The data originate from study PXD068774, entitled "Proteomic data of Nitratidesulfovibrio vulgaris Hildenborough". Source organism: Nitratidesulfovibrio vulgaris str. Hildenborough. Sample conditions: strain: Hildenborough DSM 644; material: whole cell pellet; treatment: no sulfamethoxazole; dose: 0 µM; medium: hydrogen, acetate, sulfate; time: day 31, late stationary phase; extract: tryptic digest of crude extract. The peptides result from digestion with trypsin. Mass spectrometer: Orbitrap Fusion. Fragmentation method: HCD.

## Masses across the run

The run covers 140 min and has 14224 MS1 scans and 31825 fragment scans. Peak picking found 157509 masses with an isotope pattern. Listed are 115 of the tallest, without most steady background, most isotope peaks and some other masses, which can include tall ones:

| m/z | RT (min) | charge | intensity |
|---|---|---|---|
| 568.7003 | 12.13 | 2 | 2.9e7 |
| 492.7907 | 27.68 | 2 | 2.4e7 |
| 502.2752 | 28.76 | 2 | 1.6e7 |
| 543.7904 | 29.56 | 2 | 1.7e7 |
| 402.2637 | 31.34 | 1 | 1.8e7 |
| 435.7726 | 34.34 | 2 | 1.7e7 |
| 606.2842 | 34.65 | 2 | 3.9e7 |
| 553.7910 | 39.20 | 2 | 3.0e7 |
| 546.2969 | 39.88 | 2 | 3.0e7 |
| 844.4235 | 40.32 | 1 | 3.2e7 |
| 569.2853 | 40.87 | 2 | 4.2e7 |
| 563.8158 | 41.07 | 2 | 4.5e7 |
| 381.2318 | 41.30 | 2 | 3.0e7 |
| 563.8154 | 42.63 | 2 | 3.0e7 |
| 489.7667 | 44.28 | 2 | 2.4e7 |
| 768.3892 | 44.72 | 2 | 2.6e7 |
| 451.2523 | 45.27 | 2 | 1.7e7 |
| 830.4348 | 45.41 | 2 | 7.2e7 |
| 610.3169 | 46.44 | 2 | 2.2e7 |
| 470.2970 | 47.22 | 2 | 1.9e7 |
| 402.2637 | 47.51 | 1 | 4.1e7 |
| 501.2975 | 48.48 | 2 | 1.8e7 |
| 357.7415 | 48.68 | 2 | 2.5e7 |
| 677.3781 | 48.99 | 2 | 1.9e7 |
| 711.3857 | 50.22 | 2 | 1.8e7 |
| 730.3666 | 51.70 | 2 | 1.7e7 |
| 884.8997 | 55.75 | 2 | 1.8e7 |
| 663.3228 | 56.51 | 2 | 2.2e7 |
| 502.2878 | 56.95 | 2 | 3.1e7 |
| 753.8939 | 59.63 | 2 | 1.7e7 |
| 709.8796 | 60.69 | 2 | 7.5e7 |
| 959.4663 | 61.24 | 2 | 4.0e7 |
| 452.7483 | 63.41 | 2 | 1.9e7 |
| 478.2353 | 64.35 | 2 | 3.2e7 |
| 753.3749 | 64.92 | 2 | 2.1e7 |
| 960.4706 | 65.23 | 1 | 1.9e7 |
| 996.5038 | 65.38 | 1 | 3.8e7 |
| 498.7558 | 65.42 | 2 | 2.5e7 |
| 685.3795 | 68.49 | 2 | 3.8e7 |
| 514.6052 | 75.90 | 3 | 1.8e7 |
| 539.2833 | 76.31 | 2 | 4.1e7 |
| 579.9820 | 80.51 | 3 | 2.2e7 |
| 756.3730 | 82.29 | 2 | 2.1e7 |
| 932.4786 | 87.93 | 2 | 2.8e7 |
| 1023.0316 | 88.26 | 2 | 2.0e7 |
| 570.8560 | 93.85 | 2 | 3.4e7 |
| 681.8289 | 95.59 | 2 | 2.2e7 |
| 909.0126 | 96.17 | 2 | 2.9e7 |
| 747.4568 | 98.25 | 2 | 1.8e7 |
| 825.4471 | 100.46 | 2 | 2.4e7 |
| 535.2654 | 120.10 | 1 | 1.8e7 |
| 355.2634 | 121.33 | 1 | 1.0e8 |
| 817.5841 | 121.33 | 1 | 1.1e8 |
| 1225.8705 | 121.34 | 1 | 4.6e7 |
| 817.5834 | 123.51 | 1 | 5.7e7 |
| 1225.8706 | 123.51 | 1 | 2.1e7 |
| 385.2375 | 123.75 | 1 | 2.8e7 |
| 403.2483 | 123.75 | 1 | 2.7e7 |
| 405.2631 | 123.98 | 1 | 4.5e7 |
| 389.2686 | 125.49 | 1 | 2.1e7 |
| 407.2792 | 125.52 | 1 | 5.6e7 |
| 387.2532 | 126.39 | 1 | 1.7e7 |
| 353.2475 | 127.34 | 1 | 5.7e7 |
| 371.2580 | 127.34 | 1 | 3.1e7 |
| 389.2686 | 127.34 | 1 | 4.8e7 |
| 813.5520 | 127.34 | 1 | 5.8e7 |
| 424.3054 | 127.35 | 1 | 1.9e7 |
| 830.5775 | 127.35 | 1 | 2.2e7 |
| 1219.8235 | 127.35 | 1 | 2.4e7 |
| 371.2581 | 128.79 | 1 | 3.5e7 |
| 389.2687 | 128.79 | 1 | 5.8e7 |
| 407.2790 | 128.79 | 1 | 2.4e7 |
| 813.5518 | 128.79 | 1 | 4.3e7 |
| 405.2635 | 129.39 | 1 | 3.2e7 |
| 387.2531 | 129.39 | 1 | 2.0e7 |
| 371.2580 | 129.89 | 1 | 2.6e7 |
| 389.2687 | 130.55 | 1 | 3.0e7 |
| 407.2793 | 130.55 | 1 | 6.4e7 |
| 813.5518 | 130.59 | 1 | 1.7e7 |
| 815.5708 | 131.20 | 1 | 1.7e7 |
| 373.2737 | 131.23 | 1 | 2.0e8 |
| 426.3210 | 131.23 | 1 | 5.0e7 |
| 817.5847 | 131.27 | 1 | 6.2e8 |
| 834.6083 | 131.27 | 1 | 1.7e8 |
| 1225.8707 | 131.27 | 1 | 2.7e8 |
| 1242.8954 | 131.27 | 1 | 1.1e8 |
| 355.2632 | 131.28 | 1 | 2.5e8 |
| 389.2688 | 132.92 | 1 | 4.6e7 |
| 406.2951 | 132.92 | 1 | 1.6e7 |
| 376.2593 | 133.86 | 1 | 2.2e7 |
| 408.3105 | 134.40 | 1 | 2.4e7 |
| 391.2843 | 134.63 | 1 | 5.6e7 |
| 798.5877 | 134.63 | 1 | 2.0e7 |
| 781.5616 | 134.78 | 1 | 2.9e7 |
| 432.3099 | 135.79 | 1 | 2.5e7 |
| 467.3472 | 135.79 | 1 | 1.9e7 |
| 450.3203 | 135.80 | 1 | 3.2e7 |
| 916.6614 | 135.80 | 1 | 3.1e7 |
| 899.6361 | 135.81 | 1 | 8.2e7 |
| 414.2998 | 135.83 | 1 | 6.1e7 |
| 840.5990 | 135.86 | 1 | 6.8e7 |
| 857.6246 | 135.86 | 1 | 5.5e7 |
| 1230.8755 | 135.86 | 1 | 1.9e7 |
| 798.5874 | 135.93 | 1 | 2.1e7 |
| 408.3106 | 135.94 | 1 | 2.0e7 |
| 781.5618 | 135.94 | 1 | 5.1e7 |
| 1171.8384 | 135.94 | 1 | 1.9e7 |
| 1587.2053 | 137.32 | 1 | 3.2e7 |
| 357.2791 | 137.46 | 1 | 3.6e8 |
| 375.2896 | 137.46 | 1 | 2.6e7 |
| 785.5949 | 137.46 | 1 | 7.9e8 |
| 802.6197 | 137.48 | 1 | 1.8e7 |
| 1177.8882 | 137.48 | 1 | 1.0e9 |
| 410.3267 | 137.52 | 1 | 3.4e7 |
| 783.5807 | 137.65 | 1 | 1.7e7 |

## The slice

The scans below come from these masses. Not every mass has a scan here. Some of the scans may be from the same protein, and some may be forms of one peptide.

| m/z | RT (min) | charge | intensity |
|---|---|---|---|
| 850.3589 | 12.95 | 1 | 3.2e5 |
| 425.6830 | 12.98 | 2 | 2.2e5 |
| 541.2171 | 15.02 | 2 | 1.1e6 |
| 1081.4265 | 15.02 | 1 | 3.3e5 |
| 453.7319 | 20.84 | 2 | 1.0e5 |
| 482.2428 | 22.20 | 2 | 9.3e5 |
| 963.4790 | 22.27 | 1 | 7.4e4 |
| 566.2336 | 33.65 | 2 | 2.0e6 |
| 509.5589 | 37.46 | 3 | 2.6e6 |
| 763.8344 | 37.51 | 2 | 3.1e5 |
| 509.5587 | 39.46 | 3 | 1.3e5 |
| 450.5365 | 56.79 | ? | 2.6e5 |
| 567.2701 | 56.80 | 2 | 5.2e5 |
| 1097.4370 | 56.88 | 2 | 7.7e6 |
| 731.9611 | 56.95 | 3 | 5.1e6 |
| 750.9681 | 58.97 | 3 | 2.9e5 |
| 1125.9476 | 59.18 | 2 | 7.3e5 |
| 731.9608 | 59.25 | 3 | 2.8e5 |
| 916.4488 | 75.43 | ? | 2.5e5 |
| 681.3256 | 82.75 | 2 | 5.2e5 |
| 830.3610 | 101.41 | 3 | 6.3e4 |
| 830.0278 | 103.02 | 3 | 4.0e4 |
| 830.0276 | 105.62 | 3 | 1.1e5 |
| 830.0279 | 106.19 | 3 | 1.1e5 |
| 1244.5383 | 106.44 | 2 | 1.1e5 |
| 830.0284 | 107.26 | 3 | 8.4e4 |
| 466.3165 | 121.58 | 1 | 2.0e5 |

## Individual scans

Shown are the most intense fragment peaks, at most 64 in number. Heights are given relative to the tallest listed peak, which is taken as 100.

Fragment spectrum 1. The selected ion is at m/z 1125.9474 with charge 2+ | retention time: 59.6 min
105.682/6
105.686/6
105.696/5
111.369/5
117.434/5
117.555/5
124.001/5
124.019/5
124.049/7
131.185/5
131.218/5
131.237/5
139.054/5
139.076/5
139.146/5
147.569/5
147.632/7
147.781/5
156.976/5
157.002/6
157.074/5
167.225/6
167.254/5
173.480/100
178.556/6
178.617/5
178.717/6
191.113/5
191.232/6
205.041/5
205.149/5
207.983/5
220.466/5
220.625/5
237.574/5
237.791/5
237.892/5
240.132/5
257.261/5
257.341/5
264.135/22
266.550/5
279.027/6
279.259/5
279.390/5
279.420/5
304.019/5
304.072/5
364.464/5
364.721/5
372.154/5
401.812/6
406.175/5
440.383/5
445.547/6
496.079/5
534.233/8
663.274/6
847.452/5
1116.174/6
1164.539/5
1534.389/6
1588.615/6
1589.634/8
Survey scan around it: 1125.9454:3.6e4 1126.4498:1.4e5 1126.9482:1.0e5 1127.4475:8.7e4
ID: [Carbamidomethyl]-AYNQEPEAC[Carbamidomethyl]WEC[Carbamidomethyl]YSC[Carbamidomethyl]VK (40%)
From: Adenylylsulphate reductase, beta subunit (aprB, Q72DT3), if the peptide is right
Ions assigned: 264.135 a2, 406.175 b3, 534.233 b4, 663.274 b5, 1588.615 y12

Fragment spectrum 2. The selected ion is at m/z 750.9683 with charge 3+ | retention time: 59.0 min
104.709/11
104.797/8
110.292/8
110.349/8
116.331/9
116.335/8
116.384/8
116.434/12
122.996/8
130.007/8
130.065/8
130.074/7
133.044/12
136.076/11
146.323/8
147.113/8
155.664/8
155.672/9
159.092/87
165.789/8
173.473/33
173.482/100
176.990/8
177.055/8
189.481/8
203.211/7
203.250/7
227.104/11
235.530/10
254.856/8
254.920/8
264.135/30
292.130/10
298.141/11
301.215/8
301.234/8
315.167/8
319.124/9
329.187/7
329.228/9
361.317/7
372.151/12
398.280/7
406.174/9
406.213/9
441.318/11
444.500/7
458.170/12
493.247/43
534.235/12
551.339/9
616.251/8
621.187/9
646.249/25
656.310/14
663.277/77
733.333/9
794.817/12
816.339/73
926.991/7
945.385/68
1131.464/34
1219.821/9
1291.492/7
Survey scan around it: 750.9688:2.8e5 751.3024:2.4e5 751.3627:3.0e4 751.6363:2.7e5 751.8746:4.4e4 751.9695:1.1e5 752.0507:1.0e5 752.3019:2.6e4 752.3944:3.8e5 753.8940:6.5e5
ID: [Carbamidomethyl]-AYNQEPEAC[Carbamidomethyl]WEC[Carbamidomethyl]YSC[Carbamidomethyl]VK (70%)
From: Adenylylsulphate reductase, beta subunit (aprB, Q72DT3), if the peptide is right
Ions assigned: 133.044 imm(C(cam)), 136.076 imm(Y), 147.113 y1, 159.092 imm(W), 227.104 EP internal, 264.135 a2, 292.130 b2, 298.141 PEA internal, 372.151 NQE internal, 406.174 b3, 406.213 y3, 458.170 PEAC[Carbamidomethyl] internal, 493.247 y4, 534.235 b4, 646.249 y9^2+, 656.310 y5, 663.277 b5, 794.817 y12^2+, 816.339 y6, 945.385 y7, 1131.464 y8, 1291.492 y9

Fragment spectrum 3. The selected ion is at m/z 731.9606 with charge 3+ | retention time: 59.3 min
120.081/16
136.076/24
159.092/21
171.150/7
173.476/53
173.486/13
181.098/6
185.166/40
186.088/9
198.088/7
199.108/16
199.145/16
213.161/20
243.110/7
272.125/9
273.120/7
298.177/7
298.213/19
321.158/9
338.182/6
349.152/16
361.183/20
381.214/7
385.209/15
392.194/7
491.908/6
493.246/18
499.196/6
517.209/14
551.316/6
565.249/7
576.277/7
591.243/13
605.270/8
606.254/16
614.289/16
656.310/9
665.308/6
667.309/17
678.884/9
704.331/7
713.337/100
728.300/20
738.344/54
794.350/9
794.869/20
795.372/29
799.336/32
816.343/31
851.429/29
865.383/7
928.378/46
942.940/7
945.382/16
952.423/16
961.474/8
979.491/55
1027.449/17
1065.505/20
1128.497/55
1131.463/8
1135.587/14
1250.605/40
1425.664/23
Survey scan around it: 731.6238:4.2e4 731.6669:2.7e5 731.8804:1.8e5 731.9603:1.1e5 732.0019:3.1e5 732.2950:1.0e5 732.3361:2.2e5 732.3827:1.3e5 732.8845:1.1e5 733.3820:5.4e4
ID: AYNQEPEAC[Carbamidomethyl]WEC[Carbamidomethyl]YSC[Carbamidomethyl]VK (90%)
From: Adenylylsulphate reductase, beta subunit (aprB, Q72DT3)
Ions assigned: 136.076 imm(Y), 159.092 imm(W), 321.158 a3, 349.152 b3, 493.246 y4, 606.254 b5, 656.310 y5, 816.343 y6, 945.382 y7, 1131.463 y8
Further peaks fit a co-eluting peptide: ASGGFNAYPTVTVEAHDDEGR/3 at m/z 731.67, with 273.120 b4, 361.183 y3, 591.243 y5, 605.270 b7, 728.300 y6, 799.336 y7, 865.383 b9, 928.378 y8, 1027.449 y9, 1065.505 b11, 1128.497 y10, 1425.664 y13

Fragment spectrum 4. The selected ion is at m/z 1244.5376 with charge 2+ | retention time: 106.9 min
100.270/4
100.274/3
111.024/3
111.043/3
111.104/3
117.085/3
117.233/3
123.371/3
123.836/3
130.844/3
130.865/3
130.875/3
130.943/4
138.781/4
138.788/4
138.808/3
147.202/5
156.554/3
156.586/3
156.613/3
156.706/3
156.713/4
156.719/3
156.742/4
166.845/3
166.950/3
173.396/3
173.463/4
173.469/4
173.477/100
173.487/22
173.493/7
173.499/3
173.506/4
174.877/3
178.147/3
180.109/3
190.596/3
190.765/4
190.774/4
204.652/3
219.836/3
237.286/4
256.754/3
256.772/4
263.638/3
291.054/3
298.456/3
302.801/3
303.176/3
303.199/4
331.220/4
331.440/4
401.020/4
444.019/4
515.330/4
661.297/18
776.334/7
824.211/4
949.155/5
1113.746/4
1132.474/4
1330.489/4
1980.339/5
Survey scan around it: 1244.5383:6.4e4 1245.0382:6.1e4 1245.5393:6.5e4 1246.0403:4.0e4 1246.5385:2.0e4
ID: TAC[Carbamidomethyl]M[Oxidation]YIC[Carbamidomethyl]PNDLMILDPEEMR (35%); alternatively TAC[Carbamidomethyl]MYIC[Carbamidomethyl]PNDLM[Oxidation]ILDPEEMR (25%)
The fragments leave the site open.
From: Adenylylsulphate reductase, beta subunit (aprB, Q72DT3), if the peptide is right
Ions assigned (top candidate): 661.297 y5, 776.334 y6

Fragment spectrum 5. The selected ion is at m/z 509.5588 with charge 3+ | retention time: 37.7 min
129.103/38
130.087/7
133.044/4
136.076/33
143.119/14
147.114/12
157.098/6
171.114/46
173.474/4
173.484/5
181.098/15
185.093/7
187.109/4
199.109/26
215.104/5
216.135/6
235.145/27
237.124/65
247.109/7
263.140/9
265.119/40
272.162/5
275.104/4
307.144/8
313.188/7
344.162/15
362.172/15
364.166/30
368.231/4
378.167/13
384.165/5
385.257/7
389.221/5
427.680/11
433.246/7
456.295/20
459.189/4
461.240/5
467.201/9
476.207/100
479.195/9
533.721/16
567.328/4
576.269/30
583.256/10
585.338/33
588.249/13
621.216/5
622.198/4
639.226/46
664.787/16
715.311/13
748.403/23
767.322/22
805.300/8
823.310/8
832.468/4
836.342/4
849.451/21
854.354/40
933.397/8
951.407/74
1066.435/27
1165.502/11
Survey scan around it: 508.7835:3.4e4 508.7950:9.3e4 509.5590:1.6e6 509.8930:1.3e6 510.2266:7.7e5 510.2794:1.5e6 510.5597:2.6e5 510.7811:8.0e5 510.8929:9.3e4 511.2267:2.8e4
ID: PTYVDPSKC[Carbamidomethyl]DGC[Carbamidomethyl]K (99%)
From: Adenylylsulphate reductase, beta subunit (aprB, Q72DT3)
Ions assigned: 129.103 y1-H2O, 130.087 y1-NH3, 133.044 imm(C(cam)), 136.076 imm(Y), 147.114 y1, 157.098 PS-CO internal, 171.114 a2, 181.098 b2-H2O, 185.093 PS internal, 187.109 VD-CO internal, 199.109 b2, 215.104 VD internal, 216.135 SK internal, 235.145 YV-CO internal, 237.124 TY-CO internal, 247.109 TY-H2O internal, 263.140 YV internal, 265.119 TY internal, 307.144 y2, 313.188 PSK internal, 344.162 b3-H2O, 362.172 b3, 364.166 y3, 378.167 YVD internal, 384.165 y6^2+, 427.680 y7^2+, 433.246 a4, 461.240 b4, 467.201 y8-H2O^2+, 476.207 y8^2+, 479.195 y4, 533.721 y9^2+, 576.269 b5, 583.256 y10^2+, 588.249 PSKC[Carbamidomethyl]D internal, 621.216 y5-H2O, 622.198 y5-NH3, 639.226 y5, 664.787 y11^2+, 715.311 y12^2+, 767.322 y6, 836.342 y7-H2O, 854.354 y7, 933.397 y8-H2O, 951.407 y8, 1066.435 y9, 1165.502 y10

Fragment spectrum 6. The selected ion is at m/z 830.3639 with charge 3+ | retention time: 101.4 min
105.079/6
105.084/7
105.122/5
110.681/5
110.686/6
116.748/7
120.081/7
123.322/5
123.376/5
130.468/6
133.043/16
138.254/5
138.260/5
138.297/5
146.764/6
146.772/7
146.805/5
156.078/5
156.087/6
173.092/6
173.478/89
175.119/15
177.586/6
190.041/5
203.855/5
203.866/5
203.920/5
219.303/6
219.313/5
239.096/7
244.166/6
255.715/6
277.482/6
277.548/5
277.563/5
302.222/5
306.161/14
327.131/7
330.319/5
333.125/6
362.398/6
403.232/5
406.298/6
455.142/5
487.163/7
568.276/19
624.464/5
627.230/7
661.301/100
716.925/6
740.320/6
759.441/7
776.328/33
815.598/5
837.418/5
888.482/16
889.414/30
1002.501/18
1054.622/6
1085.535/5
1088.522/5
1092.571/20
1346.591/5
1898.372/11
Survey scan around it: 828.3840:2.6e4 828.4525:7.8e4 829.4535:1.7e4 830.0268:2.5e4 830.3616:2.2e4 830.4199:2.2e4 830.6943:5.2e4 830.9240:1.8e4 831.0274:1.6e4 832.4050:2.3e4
ID: TAC[Carbamidomethyl]MYIC[Carbamidomethyl]PNDLM[Oxidation]ILDPEEMR as its M+1 isotope (98%)
From: Adenylylsulphate reductase, beta subunit (aprB, Q72DT3)
Ions assigned: 133.043 imm(C(cam)), 173.092 b2, 175.119 y1, 306.161 y2, 327.131 PND internal, 333.125 b3, 455.142 C[Carbamidomethyl]MY internal, 487.163 C[Carbamidomethyl]PND internal, 627.230 b5, 661.301 y5, 740.320 b6, 776.328 y6, 889.414 y7, 1002.501 y8, 1085.535 y9-CH4SO

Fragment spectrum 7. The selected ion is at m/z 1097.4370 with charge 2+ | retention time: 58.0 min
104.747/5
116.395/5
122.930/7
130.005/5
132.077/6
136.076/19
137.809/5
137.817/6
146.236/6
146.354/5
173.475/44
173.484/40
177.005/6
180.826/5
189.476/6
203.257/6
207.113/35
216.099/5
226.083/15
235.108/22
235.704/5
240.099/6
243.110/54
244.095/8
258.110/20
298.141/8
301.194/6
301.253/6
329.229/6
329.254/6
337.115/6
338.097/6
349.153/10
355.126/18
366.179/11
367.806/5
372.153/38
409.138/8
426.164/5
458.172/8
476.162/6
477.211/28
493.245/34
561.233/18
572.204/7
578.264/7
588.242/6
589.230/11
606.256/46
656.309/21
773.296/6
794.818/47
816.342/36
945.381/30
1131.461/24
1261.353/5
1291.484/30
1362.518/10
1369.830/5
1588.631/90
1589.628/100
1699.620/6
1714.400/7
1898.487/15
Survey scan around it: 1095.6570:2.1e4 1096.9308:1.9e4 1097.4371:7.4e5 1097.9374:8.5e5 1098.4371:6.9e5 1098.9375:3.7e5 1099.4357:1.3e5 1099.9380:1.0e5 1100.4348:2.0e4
The same neutral mass as scan 3, in a different charge state. Shared peaks include that scan's b3, b5, y4, y5, y6, y7 and y8.
ID: AYNQEPEAC[Carbamidomethyl]WEC[Carbamidomethyl]YSC[Carbamidomethyl]VK (99%)
From: Adenylylsulphate reductase, beta subunit (aprB, Q72DT3)
Ions assigned: 136.076 imm(Y), 207.113 a2, 235.108 b2, 240.099 QE-H2O internal, 243.110 NQ internal, 258.110 QE internal, 298.141 PEA internal, 349.153 b3, 372.153 NQE internal, 458.172 PEAC[Carbamidomethyl] internal, 476.162 C[Carbamidomethyl]WE internal, 477.211 b4, 493.245 y4, 588.242 b5-H2O, 589.230 b5-NH3, 606.256 b5, 656.309 y5, 773.296 PEAC[Carbamidomethyl]WE internal, 794.818 y12^2+, 816.342 y6, 945.381 y7, 1131.461 y8, 1291.484 y9, 1362.518 y10, 1588.631 y12, 1589.628 y12 M+1

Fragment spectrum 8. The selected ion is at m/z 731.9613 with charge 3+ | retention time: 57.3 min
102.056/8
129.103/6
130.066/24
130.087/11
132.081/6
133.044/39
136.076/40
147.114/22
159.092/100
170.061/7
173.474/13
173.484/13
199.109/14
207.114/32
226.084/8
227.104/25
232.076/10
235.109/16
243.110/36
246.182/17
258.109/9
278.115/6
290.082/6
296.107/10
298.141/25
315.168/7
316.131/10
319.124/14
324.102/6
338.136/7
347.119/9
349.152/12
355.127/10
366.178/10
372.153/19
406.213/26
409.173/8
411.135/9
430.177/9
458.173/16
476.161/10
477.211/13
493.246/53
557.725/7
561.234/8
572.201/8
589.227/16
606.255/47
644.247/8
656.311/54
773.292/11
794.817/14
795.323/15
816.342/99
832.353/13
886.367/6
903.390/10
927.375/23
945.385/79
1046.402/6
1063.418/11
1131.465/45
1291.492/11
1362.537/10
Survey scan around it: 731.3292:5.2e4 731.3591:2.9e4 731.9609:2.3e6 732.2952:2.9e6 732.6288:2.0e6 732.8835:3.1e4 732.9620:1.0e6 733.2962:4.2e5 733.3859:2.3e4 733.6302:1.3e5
Same precursor as scan 3, but 2 min earlier. Shared peaks include that scan's b3, b5, y4, y5, y6, y7 and y8.
ID: AYNQEPEAC[Carbamidomethyl]WEC[Carbamidomethyl]YSC[Carbamidomethyl]VK (99%)
From: Adenylylsulphate reductase, beta subunit (aprB, Q72DT3)
Ions assigned: 102.056 imm(E), 129.103 y1-H2O, 130.087 y1-NH3, 133.044 imm(C(cam)), 136.076 imm(Y), 147.114 y1, 159.092 imm(W), 199.109 EP-CO internal, 207.114 a2, 227.104 EP internal, 232.076 AC[Carbamidomethyl] internal, 235.109 b2, 243.110 NQ internal, 246.182 y2, 258.109 QE internal, 278.115 YN internal, 290.082 EC[Carbamidomethyl] internal, 296.107 C[Carbamidomethyl]Y-CO internal, 298.141 PEA internal, 316.131 WE internal, 319.124 C[Carbamidomethyl]W-CO internal, 324.102 C[Carbamidomethyl]Y internal, 347.119 C[Carbamidomethyl]W internal, 349.152 b3, 372.153 NQE internal, 406.213 y3, 411.135 C[Carbamidomethyl]YS internal, 458.173 PEAC[Carbamidomethyl] internal, 476.161 C[Carbamidomethyl]WE internal, 477.211 b4, 493.246 y4, 557.725 y8-NH3^2+, 589.227 b5-NH3, 606.255 b5, 656.311 y5, 773.292 PEAC[Carbamidomethyl]WE internal, 794.817 y12^2+, 795.323 y12^2+ M+1, 816.342 y6, 832.353 b7, 886.367 b8-NH3, 903.390 b8, 927.375 y7-H2O, 945.385 y7, 1046.402 b9-NH3, 1063.418 b9, 1131.465 y8, 1291.492 y9, 1362.537 y10

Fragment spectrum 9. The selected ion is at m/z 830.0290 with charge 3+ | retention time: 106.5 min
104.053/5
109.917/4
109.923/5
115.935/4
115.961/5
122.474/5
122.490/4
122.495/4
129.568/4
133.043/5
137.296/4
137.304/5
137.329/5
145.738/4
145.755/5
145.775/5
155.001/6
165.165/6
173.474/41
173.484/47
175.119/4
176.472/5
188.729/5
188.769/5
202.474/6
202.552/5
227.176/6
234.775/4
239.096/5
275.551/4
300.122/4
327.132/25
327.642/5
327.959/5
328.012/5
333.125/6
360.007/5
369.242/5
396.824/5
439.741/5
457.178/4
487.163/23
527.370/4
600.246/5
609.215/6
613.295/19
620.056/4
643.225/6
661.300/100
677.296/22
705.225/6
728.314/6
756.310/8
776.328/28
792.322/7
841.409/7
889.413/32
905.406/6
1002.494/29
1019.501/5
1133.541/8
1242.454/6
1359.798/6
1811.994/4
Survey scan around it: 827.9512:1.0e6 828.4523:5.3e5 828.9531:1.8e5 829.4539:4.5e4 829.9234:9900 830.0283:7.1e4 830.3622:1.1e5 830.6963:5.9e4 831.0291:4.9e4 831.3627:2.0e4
ID: TAC[Carbamidomethyl]M[Oxidation]YIC[Carbamidomethyl]PNDLMILDPEEMR (99%)
From: Adenylylsulphate reductase, beta subunit (aprB, Q72DT3)
Ions assigned: 104.053 imm(M), 133.043 imm(C(cam)), 175.119 y1, 327.132 PND internal, 333.125 b3, 487.163 C[Carbamidomethyl]PND internal, 643.225 b5, 661.300 y5, 728.314 a6, 756.310 b6, 776.328 y6, 889.413 y7, 1002.494 y8, 1133.541 y9, 1242.454 b10

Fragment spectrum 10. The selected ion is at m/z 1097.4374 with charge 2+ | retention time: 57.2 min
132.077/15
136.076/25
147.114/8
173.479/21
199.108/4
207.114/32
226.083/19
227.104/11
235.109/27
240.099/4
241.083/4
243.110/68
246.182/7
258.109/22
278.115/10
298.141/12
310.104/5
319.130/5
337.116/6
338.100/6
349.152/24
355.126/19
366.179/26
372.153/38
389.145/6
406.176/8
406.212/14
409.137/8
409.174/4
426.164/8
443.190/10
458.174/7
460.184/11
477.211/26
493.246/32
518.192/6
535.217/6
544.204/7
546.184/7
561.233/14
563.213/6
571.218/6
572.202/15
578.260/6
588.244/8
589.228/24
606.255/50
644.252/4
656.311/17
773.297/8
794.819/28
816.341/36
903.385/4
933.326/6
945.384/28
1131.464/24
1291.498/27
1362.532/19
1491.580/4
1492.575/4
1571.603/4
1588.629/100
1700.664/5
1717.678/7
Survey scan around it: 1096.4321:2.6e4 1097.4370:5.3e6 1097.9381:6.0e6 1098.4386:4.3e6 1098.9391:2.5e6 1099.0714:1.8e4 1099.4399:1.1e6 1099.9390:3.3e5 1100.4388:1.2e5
The same neutral mass as scan 3, at another charge, but 2 min earlier. Shared peaks include that scan's b3, b5, y4, y5, y6, y7 and y8.
ID: AYNQEPEAC[Carbamidomethyl]WEC[Carbamidomethyl]YSC[Carbamidomethyl]VK (99%)
From: Adenylylsulphate reductase, beta subunit (aprB, Q72DT3)
Ions assigned: 136.076 imm(Y), 147.114 y1, 199.108 EP-CO internal, 207.114 a2, 227.104 EP internal, 235.109 b2, 240.099 QE-H2O internal, 243.110 NQ internal, 246.182 y2, 258.109 QE internal, 278.115 YN internal, 298.141 PEA internal, 349.152 b3, 372.153 NQE internal, 406.176 YNQ internal, 406.212 y3, 458.174 PEAC[Carbamidomethyl] internal, 460.184 b4-NH3, 477.211 b4, 493.246 y4, 535.217 YNQE internal, 578.260 a5, 588.244 b5-H2O, 589.228 b5-NH3, 606.255 b5, 644.252 PEAC[Carbamidomethyl]W internal, 656.311 y5, 773.297 PEAC[Carbamidomethyl]WE internal, 794.819 y12^2+, 816.341 y6, 903.385 b8, 945.384 y7, 1131.464 y8, 1291.498 y9, 1362.532 y10, 1491.580 y11, 1492.575 y11 M+1, 1571.603 y12-NH3, 1588.629 y12, 1717.678 y13

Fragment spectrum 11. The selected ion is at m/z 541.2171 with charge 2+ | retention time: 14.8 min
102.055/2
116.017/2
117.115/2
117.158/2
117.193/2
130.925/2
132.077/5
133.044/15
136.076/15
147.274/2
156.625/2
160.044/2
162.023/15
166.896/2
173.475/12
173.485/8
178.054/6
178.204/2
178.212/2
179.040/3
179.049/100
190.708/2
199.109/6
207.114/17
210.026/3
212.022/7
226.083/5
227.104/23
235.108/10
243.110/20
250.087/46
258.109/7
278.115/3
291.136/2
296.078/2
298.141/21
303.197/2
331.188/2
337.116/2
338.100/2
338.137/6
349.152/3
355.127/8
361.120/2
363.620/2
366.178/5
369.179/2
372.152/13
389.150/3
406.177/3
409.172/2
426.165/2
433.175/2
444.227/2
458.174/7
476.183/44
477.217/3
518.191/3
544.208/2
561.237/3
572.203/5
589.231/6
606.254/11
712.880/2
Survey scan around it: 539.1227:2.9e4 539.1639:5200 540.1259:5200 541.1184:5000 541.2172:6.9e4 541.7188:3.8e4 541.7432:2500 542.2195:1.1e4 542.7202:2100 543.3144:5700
Against scan 7, the neutral mass is about 1112.44 Da lighter. Recurring here: that scan's b2, b3 and b5. Shifted by that mass: that scan's y9 to 179.049 (y1 here), y12 to 476.183 (y4 here).
ID: AYNQEPEAC[Carbamidomethyl] (99%)
From: Adenylylsulphate reductase, beta subunit (aprB, Q72DT3)
Ions assigned: 102.055 imm(E), 133.044 imm(C(cam)), 136.076 imm(Y), 179.049 y1, 199.109 EP-CO internal, 207.114 a2, 227.104 EP internal, 235.108 b2, 243.110 NQ internal, 250.087 y2, 258.109 QE internal, 278.115 YN internal, 298.141 PEA internal, 349.152 b3, 361.120 y3-H2O, 372.152 NQE internal, 406.177 YNQ internal, 458.174 y4-H2O, 476.183 y4, 589.231 b5-NH3, 606.254 b5

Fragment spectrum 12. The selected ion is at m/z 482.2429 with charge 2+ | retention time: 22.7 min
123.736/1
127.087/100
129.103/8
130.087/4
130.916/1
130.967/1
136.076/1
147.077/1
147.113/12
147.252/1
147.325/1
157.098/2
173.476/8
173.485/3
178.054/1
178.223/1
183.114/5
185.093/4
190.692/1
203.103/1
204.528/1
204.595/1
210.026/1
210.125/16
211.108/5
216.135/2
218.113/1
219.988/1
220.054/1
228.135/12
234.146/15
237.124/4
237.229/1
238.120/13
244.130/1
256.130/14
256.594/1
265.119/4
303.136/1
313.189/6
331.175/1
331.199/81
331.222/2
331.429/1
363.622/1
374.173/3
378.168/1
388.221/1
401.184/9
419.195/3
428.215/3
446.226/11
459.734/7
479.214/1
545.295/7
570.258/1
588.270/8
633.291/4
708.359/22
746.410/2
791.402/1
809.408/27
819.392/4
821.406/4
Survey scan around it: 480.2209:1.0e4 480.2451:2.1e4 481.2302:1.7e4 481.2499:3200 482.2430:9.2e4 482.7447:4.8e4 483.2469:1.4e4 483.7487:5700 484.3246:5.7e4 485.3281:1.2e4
ID: [Carbamidomethyl]-PTYVDPSK (85%)
From: Adenylylsulphate reductase, beta subunit (aprB, Q72DT3)
Ions assigned: 127.087 a1, 129.103 y1-H2O, 130.087 y1-NH3, 136.076 imm(Y), 147.113 y1, 157.098 PS-CO internal, 185.093 PS internal, 216.135 y2-H2O, 228.135 a2, 234.146 y2, 237.124 TY-CO internal, 238.120 b2-H2O, 256.130 b2, 265.119 TY internal, 313.189 y3-H2O, 331.199 y3, 378.168 YVD internal, 401.184 b3-H2O, 419.195 b3, 428.215 y4-H2O, 446.226 y4, 479.214 TYVD internal, 545.295 y5, 633.291 b5, 708.359 y6, 791.402 y7-H2O, 809.408 y7

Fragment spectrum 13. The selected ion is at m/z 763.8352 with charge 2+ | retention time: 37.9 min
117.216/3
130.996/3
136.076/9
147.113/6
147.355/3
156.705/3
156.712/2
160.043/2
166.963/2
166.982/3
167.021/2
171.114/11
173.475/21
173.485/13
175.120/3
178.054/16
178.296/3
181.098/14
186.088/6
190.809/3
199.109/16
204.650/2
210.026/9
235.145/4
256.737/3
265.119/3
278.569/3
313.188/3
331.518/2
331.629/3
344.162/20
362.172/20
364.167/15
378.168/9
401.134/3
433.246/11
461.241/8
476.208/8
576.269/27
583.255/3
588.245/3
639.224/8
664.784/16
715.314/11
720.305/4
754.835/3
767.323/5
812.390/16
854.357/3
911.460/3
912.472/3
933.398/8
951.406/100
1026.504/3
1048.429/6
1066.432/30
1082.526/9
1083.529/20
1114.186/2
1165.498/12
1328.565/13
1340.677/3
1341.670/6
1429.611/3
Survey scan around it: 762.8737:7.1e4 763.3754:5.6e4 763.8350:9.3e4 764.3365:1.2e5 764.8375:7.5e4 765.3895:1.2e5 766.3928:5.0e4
Same neutral mass as scan 5, at another charge and at about the same time. Shared peaks include scan 5's y7, y8, y8^2+, y9, y10, y10^2+, y11^2+ and y12^2+.
ID: PTYVDPSKC[Carbamidomethyl]DGC[Carbamidomethyl]K (99%)
From: Adenylylsulphate reductase, beta subunit (aprB, Q72DT3)
Ions assigned: 136.076 imm(Y), 147.113 y1, 171.114 a2, 181.098 b2-H2O, 199.109 b2, 265.119 TY internal, 313.188 PSK internal, 344.162 b3-H2O, 362.172 b3, 364.167 y3, 378.168 YVD internal, 433.246 a4, 461.241 b4, 476.208 y8^2+, 576.269 b5, 583.255 y10^2+, 588.245 PSKC[Carbamidomethyl]D internal, 639.224 y5, 664.784 y11^2+, 715.314 y12^2+, 754.835 prec-H2O^2+, 767.323 y6, 854.357 y7, 933.398 y8-H2O, 951.406 y8, 1048.429 y9-H2O, 1066.432 y9, 1165.498 y10, 1328.565 y11, 1429.611 y12

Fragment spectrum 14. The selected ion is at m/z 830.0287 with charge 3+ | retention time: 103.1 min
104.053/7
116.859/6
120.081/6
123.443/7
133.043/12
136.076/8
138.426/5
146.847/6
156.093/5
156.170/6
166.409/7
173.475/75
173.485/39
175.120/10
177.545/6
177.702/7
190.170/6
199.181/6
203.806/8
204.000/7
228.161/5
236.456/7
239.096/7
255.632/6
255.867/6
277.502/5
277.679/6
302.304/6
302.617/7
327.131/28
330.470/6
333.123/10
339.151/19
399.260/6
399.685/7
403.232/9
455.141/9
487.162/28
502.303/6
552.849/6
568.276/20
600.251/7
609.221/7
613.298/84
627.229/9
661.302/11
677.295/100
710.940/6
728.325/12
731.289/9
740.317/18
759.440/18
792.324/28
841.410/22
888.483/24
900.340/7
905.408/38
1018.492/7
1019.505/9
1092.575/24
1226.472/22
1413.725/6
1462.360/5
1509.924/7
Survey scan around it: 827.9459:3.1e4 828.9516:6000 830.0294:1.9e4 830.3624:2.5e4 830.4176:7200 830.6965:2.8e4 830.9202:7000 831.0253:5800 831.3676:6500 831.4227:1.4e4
ID: TAC[Carbamidomethyl]MYIC[Carbamidomethyl]PNDLMILDPEEM[Oxidation]R (99%)
From: Adenylylsulphate reductase, beta subunit (aprB, Q72DT3)
Ions assigned: 104.053 imm(M), 133.043 imm(C(cam)), 136.076 imm(Y), 175.120 y1, 327.131 PND internal, 333.123 b3, 339.151 y5^2+, 455.141 C[Carbamidomethyl]MY internal, 487.162 C[Carbamidomethyl]PND internal, 609.221 b5-H2O, 613.298 y5-CH4SO, 627.229 b5, 677.295 y5, 728.325 y6-CH4SO, 740.317 b6, 792.324 y6, 841.410 y7-CH4SO, 900.340 b7, 905.408 y7, 1018.492 y8, 1226.472 b10

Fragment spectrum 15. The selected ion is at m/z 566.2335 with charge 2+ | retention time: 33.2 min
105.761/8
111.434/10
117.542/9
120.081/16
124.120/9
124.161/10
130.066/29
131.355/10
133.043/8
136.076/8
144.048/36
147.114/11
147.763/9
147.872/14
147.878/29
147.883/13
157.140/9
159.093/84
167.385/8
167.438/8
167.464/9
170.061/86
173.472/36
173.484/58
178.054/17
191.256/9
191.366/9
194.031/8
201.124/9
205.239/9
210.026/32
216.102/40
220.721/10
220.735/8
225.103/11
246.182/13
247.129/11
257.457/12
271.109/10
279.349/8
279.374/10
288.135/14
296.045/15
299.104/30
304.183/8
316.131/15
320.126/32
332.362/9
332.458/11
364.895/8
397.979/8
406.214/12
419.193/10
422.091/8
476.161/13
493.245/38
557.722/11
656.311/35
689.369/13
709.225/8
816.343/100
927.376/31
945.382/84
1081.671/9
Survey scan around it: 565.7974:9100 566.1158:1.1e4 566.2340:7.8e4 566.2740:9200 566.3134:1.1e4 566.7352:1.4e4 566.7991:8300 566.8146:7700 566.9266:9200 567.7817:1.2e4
Relative to scan 7, this peptide measures about 1062.41 Da lighter. Shared peaks include that scan's y4, y5, y6 and y7.
ID: WEC[Carbamidomethyl]YSC[Carbamidomethyl]VK (99%)
From: Adenylylsulphate reductase, beta subunit (aprB, Q72DT3)
Ions assigned: 133.043 imm(C(cam)), 136.076 imm(Y), 147.114 y1, 159.093 imm(W), 246.182 y2, 247.129 y4^2+, 288.135 a2, 316.131 b2, 406.214 y3, 476.161 b3, 493.245 y4, 557.722 prec-NH3^2+, 656.311 y5, 816.343 y6, 927.376 y7-H2O, 945.382 y7

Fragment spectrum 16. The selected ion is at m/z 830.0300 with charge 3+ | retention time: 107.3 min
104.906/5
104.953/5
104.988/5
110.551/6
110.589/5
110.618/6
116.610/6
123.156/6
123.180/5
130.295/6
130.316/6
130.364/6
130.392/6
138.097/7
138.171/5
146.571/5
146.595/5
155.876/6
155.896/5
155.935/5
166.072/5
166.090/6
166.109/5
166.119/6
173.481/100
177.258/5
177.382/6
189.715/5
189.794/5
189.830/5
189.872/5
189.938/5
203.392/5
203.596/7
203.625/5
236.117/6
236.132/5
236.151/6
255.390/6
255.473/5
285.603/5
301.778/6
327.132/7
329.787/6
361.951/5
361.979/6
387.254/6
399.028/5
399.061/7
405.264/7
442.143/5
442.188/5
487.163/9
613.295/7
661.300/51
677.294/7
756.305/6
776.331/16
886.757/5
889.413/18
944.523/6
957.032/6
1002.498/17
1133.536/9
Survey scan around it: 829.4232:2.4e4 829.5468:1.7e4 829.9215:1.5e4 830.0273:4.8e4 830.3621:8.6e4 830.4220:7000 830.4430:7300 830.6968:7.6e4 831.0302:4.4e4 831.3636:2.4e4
Same precursor as scan 9. Shared peaks include that scan's b6, y5, y6, y7, y8 and y9.
ID: TAC[Carbamidomethyl]M[Oxidation]YIC[Carbamidomethyl]PNDLMILDPEEMR (90%)
From: Adenylylsulphate reductase, beta subunit (aprB, Q72DT3)
Ions assigned: 327.132 PND internal, 487.163 C[Carbamidomethyl]PND internal, 661.300 y5, 756.305 b6, 776.331 y6, 889.413 y7, 1002.498 y8, 1133.536 y9

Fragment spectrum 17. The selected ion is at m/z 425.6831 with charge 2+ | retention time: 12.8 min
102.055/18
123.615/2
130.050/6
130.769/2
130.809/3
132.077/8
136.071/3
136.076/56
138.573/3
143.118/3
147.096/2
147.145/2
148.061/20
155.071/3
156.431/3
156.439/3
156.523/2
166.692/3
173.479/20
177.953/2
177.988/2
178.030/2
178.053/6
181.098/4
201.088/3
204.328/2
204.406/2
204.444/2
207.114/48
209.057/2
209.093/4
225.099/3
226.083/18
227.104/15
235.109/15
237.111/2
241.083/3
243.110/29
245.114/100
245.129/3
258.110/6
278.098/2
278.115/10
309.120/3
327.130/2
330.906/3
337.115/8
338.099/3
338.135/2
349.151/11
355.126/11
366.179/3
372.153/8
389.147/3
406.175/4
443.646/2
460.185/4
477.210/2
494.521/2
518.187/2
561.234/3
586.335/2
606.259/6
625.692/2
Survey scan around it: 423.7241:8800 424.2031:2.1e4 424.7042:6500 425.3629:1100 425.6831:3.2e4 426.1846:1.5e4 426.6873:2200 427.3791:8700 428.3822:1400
Against scan 11, the neutral mass is about 231.07 Da lighter. The peaks in common include that scan's b2, b3 and b5. Shifted by that mass: scan 11's y4 to 245.114 (y2 here).
ID: AYNQEPE (95%)
From: Adenylylsulphate reductase, beta subunit (aprB, Q72DT3)
Ions assigned: 102.055 imm(E), 130.050 y1-H2O, 136.076 imm(Y), 148.061 y1, 207.114 a2, 227.104 y2-H2O, 235.109 b2, 243.110 NQ internal, 245.114 y2, 258.110 QE internal, 278.115 YN internal, 349.151 b3, 372.153 NQE internal, 406.175 YNQ internal, 460.185 b4-NH3, 477.210 b4, 606.259 b5

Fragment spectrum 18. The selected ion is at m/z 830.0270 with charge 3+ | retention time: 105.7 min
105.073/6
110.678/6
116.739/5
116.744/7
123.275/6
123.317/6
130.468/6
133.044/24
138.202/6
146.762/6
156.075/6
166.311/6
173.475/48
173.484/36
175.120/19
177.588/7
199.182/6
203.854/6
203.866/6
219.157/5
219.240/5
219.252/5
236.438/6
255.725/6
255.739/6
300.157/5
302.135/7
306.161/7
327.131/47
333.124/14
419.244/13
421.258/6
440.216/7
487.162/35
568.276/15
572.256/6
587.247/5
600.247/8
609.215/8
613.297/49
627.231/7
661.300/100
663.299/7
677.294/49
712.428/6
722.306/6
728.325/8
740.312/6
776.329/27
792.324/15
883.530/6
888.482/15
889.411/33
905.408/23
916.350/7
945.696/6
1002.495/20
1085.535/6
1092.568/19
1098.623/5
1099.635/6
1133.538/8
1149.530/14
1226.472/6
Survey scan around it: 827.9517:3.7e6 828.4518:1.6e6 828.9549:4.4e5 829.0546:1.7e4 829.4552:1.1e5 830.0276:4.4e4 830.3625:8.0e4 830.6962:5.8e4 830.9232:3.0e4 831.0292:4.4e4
The same precursor as scan 14, but 3 min later. A modification may sit on another residue here, which would move the fragments between the two sites. Shared peaks include scan 14's b3, b5, b6, b10 and y1.
ID: TAC[Carbamidomethyl]MYIC[Carbamidomethyl]PNDLM[Oxidation]ILDPEEMR (99%)
From: Adenylylsulphate reductase, beta subunit (aprB, Q72DT3)
Ions assigned: 133.044 imm(C(cam)), 175.120 y1, 306.161 y2, 327.131 PND internal, 333.124 b3, 440.216 PNDL internal, 487.162 C[Carbamidomethyl]PND internal, 609.215 b5-H2O, 627.231 b5, 661.300 y5, 722.306 b6-H2O, 740.312 b6, 776.329 y6, 889.411 y7, 1002.495 y8, 1085.535 y9-CH4SO, 1149.530 y9, 1226.472 b10

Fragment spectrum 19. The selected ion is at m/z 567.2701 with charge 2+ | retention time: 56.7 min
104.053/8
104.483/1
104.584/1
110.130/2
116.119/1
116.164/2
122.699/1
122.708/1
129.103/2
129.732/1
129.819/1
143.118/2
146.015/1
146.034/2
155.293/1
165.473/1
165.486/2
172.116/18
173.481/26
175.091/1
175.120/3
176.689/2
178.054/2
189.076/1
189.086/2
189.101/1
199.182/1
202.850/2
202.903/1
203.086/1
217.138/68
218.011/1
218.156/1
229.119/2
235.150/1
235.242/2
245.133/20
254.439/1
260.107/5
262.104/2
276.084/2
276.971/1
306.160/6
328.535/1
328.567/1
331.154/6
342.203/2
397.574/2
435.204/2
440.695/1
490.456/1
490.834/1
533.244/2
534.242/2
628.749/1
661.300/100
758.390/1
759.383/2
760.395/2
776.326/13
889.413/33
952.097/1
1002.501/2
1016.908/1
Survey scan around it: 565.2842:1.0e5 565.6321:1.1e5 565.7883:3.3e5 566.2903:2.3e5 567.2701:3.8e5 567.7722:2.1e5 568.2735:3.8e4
Against scan 18, the neutral mass is about 1354.53 Da lighter. The peaks in common include scan 18's y1, y2, y5, y6, y7 and y8.
ID: MILDPEEMR (99%)
From: Adenylylsulphate reductase, beta subunit (aprB, Q72DT3)
Ions assigned: 104.053 imm(M), 175.120 y1, 217.138 a2, 229.119 LD internal, 245.133 b2, 306.160 y2, 331.154 y5^2+, 342.203 ILD internal, 435.204 y3, 661.300 y5, 776.326 y6, 889.413 y7, 1002.501 y8

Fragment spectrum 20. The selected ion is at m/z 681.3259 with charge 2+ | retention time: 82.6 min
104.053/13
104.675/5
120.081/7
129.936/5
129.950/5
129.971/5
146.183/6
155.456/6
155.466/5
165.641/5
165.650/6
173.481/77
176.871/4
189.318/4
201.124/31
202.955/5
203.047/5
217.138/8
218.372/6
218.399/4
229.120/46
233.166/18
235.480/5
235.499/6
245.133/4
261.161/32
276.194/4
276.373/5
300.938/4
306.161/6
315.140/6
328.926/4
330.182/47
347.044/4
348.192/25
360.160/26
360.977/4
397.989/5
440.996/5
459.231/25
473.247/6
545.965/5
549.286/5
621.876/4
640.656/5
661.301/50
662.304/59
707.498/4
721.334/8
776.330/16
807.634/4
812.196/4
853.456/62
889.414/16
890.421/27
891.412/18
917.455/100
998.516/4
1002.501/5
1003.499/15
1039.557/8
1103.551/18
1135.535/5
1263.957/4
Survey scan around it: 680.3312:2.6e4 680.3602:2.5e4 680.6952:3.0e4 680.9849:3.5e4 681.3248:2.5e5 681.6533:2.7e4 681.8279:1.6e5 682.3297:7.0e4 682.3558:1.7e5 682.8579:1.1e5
Against scan 19, this peptide measures about 228.11 Da heavier. Recurring here: that scan's y2, y5, y6, y7 and y8. Moved by the same mass: scan 19's b2 to 473.247 (b4 here).
ID: DLMILDPEEMR (99%)
From: Adenylylsulphate reductase, beta subunit (aprB, Q72DT3)
Ions assigned: 104.053 imm(M), 201.124 a2, 229.120 b2, 306.161 y2, 360.160 b3, 473.247 b4, 661.301 y5, 776.330 y6, 889.414 y7, 1002.501 y8

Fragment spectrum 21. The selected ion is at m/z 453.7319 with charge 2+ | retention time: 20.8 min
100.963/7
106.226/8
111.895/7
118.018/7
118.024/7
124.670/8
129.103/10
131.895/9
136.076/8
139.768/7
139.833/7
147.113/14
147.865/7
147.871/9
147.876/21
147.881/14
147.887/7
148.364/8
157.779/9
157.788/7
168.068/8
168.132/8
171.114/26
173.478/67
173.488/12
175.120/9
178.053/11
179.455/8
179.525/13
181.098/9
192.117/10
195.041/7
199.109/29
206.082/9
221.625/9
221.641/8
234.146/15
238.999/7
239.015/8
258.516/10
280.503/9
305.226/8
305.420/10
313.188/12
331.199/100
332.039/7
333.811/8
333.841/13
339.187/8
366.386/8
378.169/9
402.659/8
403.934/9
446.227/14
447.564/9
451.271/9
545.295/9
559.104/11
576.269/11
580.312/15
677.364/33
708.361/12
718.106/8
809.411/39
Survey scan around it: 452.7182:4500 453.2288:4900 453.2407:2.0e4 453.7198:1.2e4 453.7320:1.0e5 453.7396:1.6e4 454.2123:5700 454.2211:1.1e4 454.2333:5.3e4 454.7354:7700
Against scan 12, the neutral mass is about 57.02 Da lighter. The peaks in common include scan 12's y1, y2, y3, y4, y5, y6 and y7. Shifted by that mass: scan 12's b2 to 199.109, b5 to 576.269.
ID: PTYVDPSK (99%)
From: Adenylylsulphate reductase, beta subunit (aprB, Q72DT3)
Ions assigned: 129.103 y1-H2O, 136.076 imm(Y), 147.113 y1, 171.114 a2, 181.098 b2-H2O, 199.109 b2, 234.146 y2, 313.188 y3-H2O, 331.199 y3, 378.169 YVD internal, 446.227 y4, 545.295 y5, 576.269 b5, 708.361 y6, 809.411 y7

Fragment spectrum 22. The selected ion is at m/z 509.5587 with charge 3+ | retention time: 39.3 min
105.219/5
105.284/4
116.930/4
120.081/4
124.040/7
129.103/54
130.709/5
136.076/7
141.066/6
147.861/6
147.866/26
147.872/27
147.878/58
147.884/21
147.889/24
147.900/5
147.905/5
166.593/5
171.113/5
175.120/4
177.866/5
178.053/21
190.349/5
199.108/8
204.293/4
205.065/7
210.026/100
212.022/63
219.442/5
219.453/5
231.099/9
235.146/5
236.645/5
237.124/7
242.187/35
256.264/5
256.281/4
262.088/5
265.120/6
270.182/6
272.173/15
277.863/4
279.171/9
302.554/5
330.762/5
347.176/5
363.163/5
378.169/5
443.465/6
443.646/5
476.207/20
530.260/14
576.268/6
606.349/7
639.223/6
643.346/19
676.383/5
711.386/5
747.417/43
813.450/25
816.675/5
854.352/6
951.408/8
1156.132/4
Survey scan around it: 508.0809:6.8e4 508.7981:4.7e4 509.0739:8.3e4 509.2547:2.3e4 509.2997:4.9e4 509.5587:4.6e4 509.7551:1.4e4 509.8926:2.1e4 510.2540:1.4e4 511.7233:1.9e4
Same precursor as scan 5, but 2 min later. Shared peaks include scan 5's b2, b5, y5, y7, y8 and y8^2+.
ID: PTYVDPSKC[Carbamidomethyl]DGC[Carbamidomethyl]K (90%)
From: Adenylylsulphate reductase, beta subunit (aprB, Q72DT3)
Ions assigned: 129.103 y1-H2O, 136.076 imm(Y), 171.113 a2, 199.108 b2, 476.207 y8^2+, 576.268 b5, 639.223 y5, 854.352 y7, 951.408 y8

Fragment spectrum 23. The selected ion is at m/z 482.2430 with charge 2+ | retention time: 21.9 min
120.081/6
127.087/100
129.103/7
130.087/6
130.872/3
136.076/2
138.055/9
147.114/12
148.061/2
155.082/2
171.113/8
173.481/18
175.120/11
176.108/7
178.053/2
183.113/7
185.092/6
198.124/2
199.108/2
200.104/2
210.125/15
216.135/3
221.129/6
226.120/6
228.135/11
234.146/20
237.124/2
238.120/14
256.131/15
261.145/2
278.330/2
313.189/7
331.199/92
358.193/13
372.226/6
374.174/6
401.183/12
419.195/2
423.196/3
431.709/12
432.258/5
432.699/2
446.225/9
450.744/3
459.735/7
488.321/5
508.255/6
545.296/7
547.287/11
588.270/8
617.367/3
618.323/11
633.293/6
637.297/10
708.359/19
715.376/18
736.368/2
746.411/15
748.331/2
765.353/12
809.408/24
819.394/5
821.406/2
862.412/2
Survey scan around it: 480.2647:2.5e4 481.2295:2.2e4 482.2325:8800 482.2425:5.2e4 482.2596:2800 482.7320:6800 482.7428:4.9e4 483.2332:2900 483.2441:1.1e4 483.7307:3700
The same precursor as scan 12. Shared peaks include that scan's b5, y1, y2, y3, y4, y5, y6 and y7.
ID: [Carbamidomethyl]-PTYVDPSK (85%)
From: Adenylylsulphate reductase, beta subunit (aprB, Q72DT3)
Ions assigned: 127.087 a1, 129.103 y1-H2O, 130.087 y1-NH3, 136.076 imm(Y), 147.114 y1, 155.082 b1, 185.092 PS internal, 216.135 y2-H2O, 228.135 a2, 234.146 y2, 238.120 b2-H2O, 256.131 b2, 313.189 y3-H2O, 331.199 y3, 401.183 b3-H2O, 419.195 b3, 446.225 y4, 545.296 y5, 633.293 b5, 708.359 y6, 809.408 y7

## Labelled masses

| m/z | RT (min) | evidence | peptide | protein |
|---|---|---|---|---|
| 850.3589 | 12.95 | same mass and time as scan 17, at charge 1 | AYNQEPE | aprB |
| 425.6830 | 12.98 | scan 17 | AYNQEPE | aprB |
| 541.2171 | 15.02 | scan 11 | AYNQEPEAC[Carbamidomethyl] | aprB |
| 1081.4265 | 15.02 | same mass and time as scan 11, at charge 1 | AYNQEPEAC[Carbamidomethyl] | aprB |
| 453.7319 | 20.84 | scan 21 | PTYVDPSK | aprB |
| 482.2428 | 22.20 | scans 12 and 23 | [Carbamidomethyl]-PTYVDPSK | aprB |
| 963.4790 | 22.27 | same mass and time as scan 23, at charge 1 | [Carbamidomethyl]-PTYVDPSK | aprB |
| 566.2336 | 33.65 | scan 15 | WEC[Carbamidomethyl]YSC[Carbamidomethyl]VK | aprB |
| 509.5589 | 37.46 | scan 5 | PTYVDPSKC[Carbamidomethyl]DGC[Carbamidomethyl]K | aprB |
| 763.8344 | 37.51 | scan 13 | PTYVDPSKC[Carbamidomethyl]DGC[Carbamidomethyl]K | aprB |
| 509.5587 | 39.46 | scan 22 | PTYVDPSKC[Carbamidomethyl]DGC[Carbamidomethyl]K | aprB |
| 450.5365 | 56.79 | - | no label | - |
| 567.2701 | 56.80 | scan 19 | MILDPEEMR | aprB |
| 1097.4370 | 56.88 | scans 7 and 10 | AYNQEPEAC[Carbamidomethyl]WEC[Carbamidomethyl]YSC[Carbamidomethyl]VK | aprB |
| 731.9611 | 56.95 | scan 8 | AYNQEPEAC[Carbamidomethyl]WEC[Carbamidomethyl]YSC[Carbamidomethyl]VK | aprB |
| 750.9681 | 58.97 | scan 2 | [Carbamidomethyl]-AYNQEPEAC[Carbamidomethyl]WEC[Carbamidomethyl]YSC[Carbamidomethyl]VK (uncertain) | aprB, if the peptide is right |
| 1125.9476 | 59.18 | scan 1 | [Carbamidomethyl]-AYNQEPEAC[Carbamidomethyl]WEC[Carbamidomethyl]YSC[Carbamidomethyl]VK (only a guess) | aprB, if the peptide is right |
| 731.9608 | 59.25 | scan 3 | AYNQEPEAC[Carbamidomethyl]WEC[Carbamidomethyl]YSC[Carbamidomethyl]VK | aprB |
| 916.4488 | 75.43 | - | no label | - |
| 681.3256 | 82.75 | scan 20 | DLMILDPEEMR | aprB |
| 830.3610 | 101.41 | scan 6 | TAC[Carbamidomethyl]MYIC[Carbamidomethyl]PNDLM[Oxidation]ILDPEEMR as its M+1 isotope | aprB |
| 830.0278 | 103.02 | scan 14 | TAC[Carbamidomethyl]MYIC[Carbamidomethyl]PNDLMILDPEEM[Oxidation]R | aprB |
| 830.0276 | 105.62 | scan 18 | TAC[Carbamidomethyl]MYIC[Carbamidomethyl]PNDLM[Oxidation]ILDPEEMR | aprB |
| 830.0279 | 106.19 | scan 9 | TAC[Carbamidomethyl]M[Oxidation]YIC[Carbamidomethyl]PNDLMILDPEEMR | aprB |
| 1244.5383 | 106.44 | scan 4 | TAC[Carbamidomethyl]M[Oxidation]YIC[Carbamidomethyl]PNDLMILDPEEMR (only a guess) | aprB, if the peptide is right |
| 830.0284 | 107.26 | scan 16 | TAC[Carbamidomethyl]M[Oxidation]YIC[Carbamidomethyl]PNDLMILDPEEMR | aprB |
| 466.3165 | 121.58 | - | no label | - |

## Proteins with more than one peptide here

- Scans 3, 5, 6, 7, 8, 9, 10, 11, 12, 13, 14, 15, 16, 17, 18, 19, 20, 21, 22 and 23: 9 peptides of Adenylylsulphate reductase, beta subunit (aprB, Q72DT3). These scans cover residues 2-14 and 19-55 of its 167 residues. Scans 1, 2 and 4 may belong here too.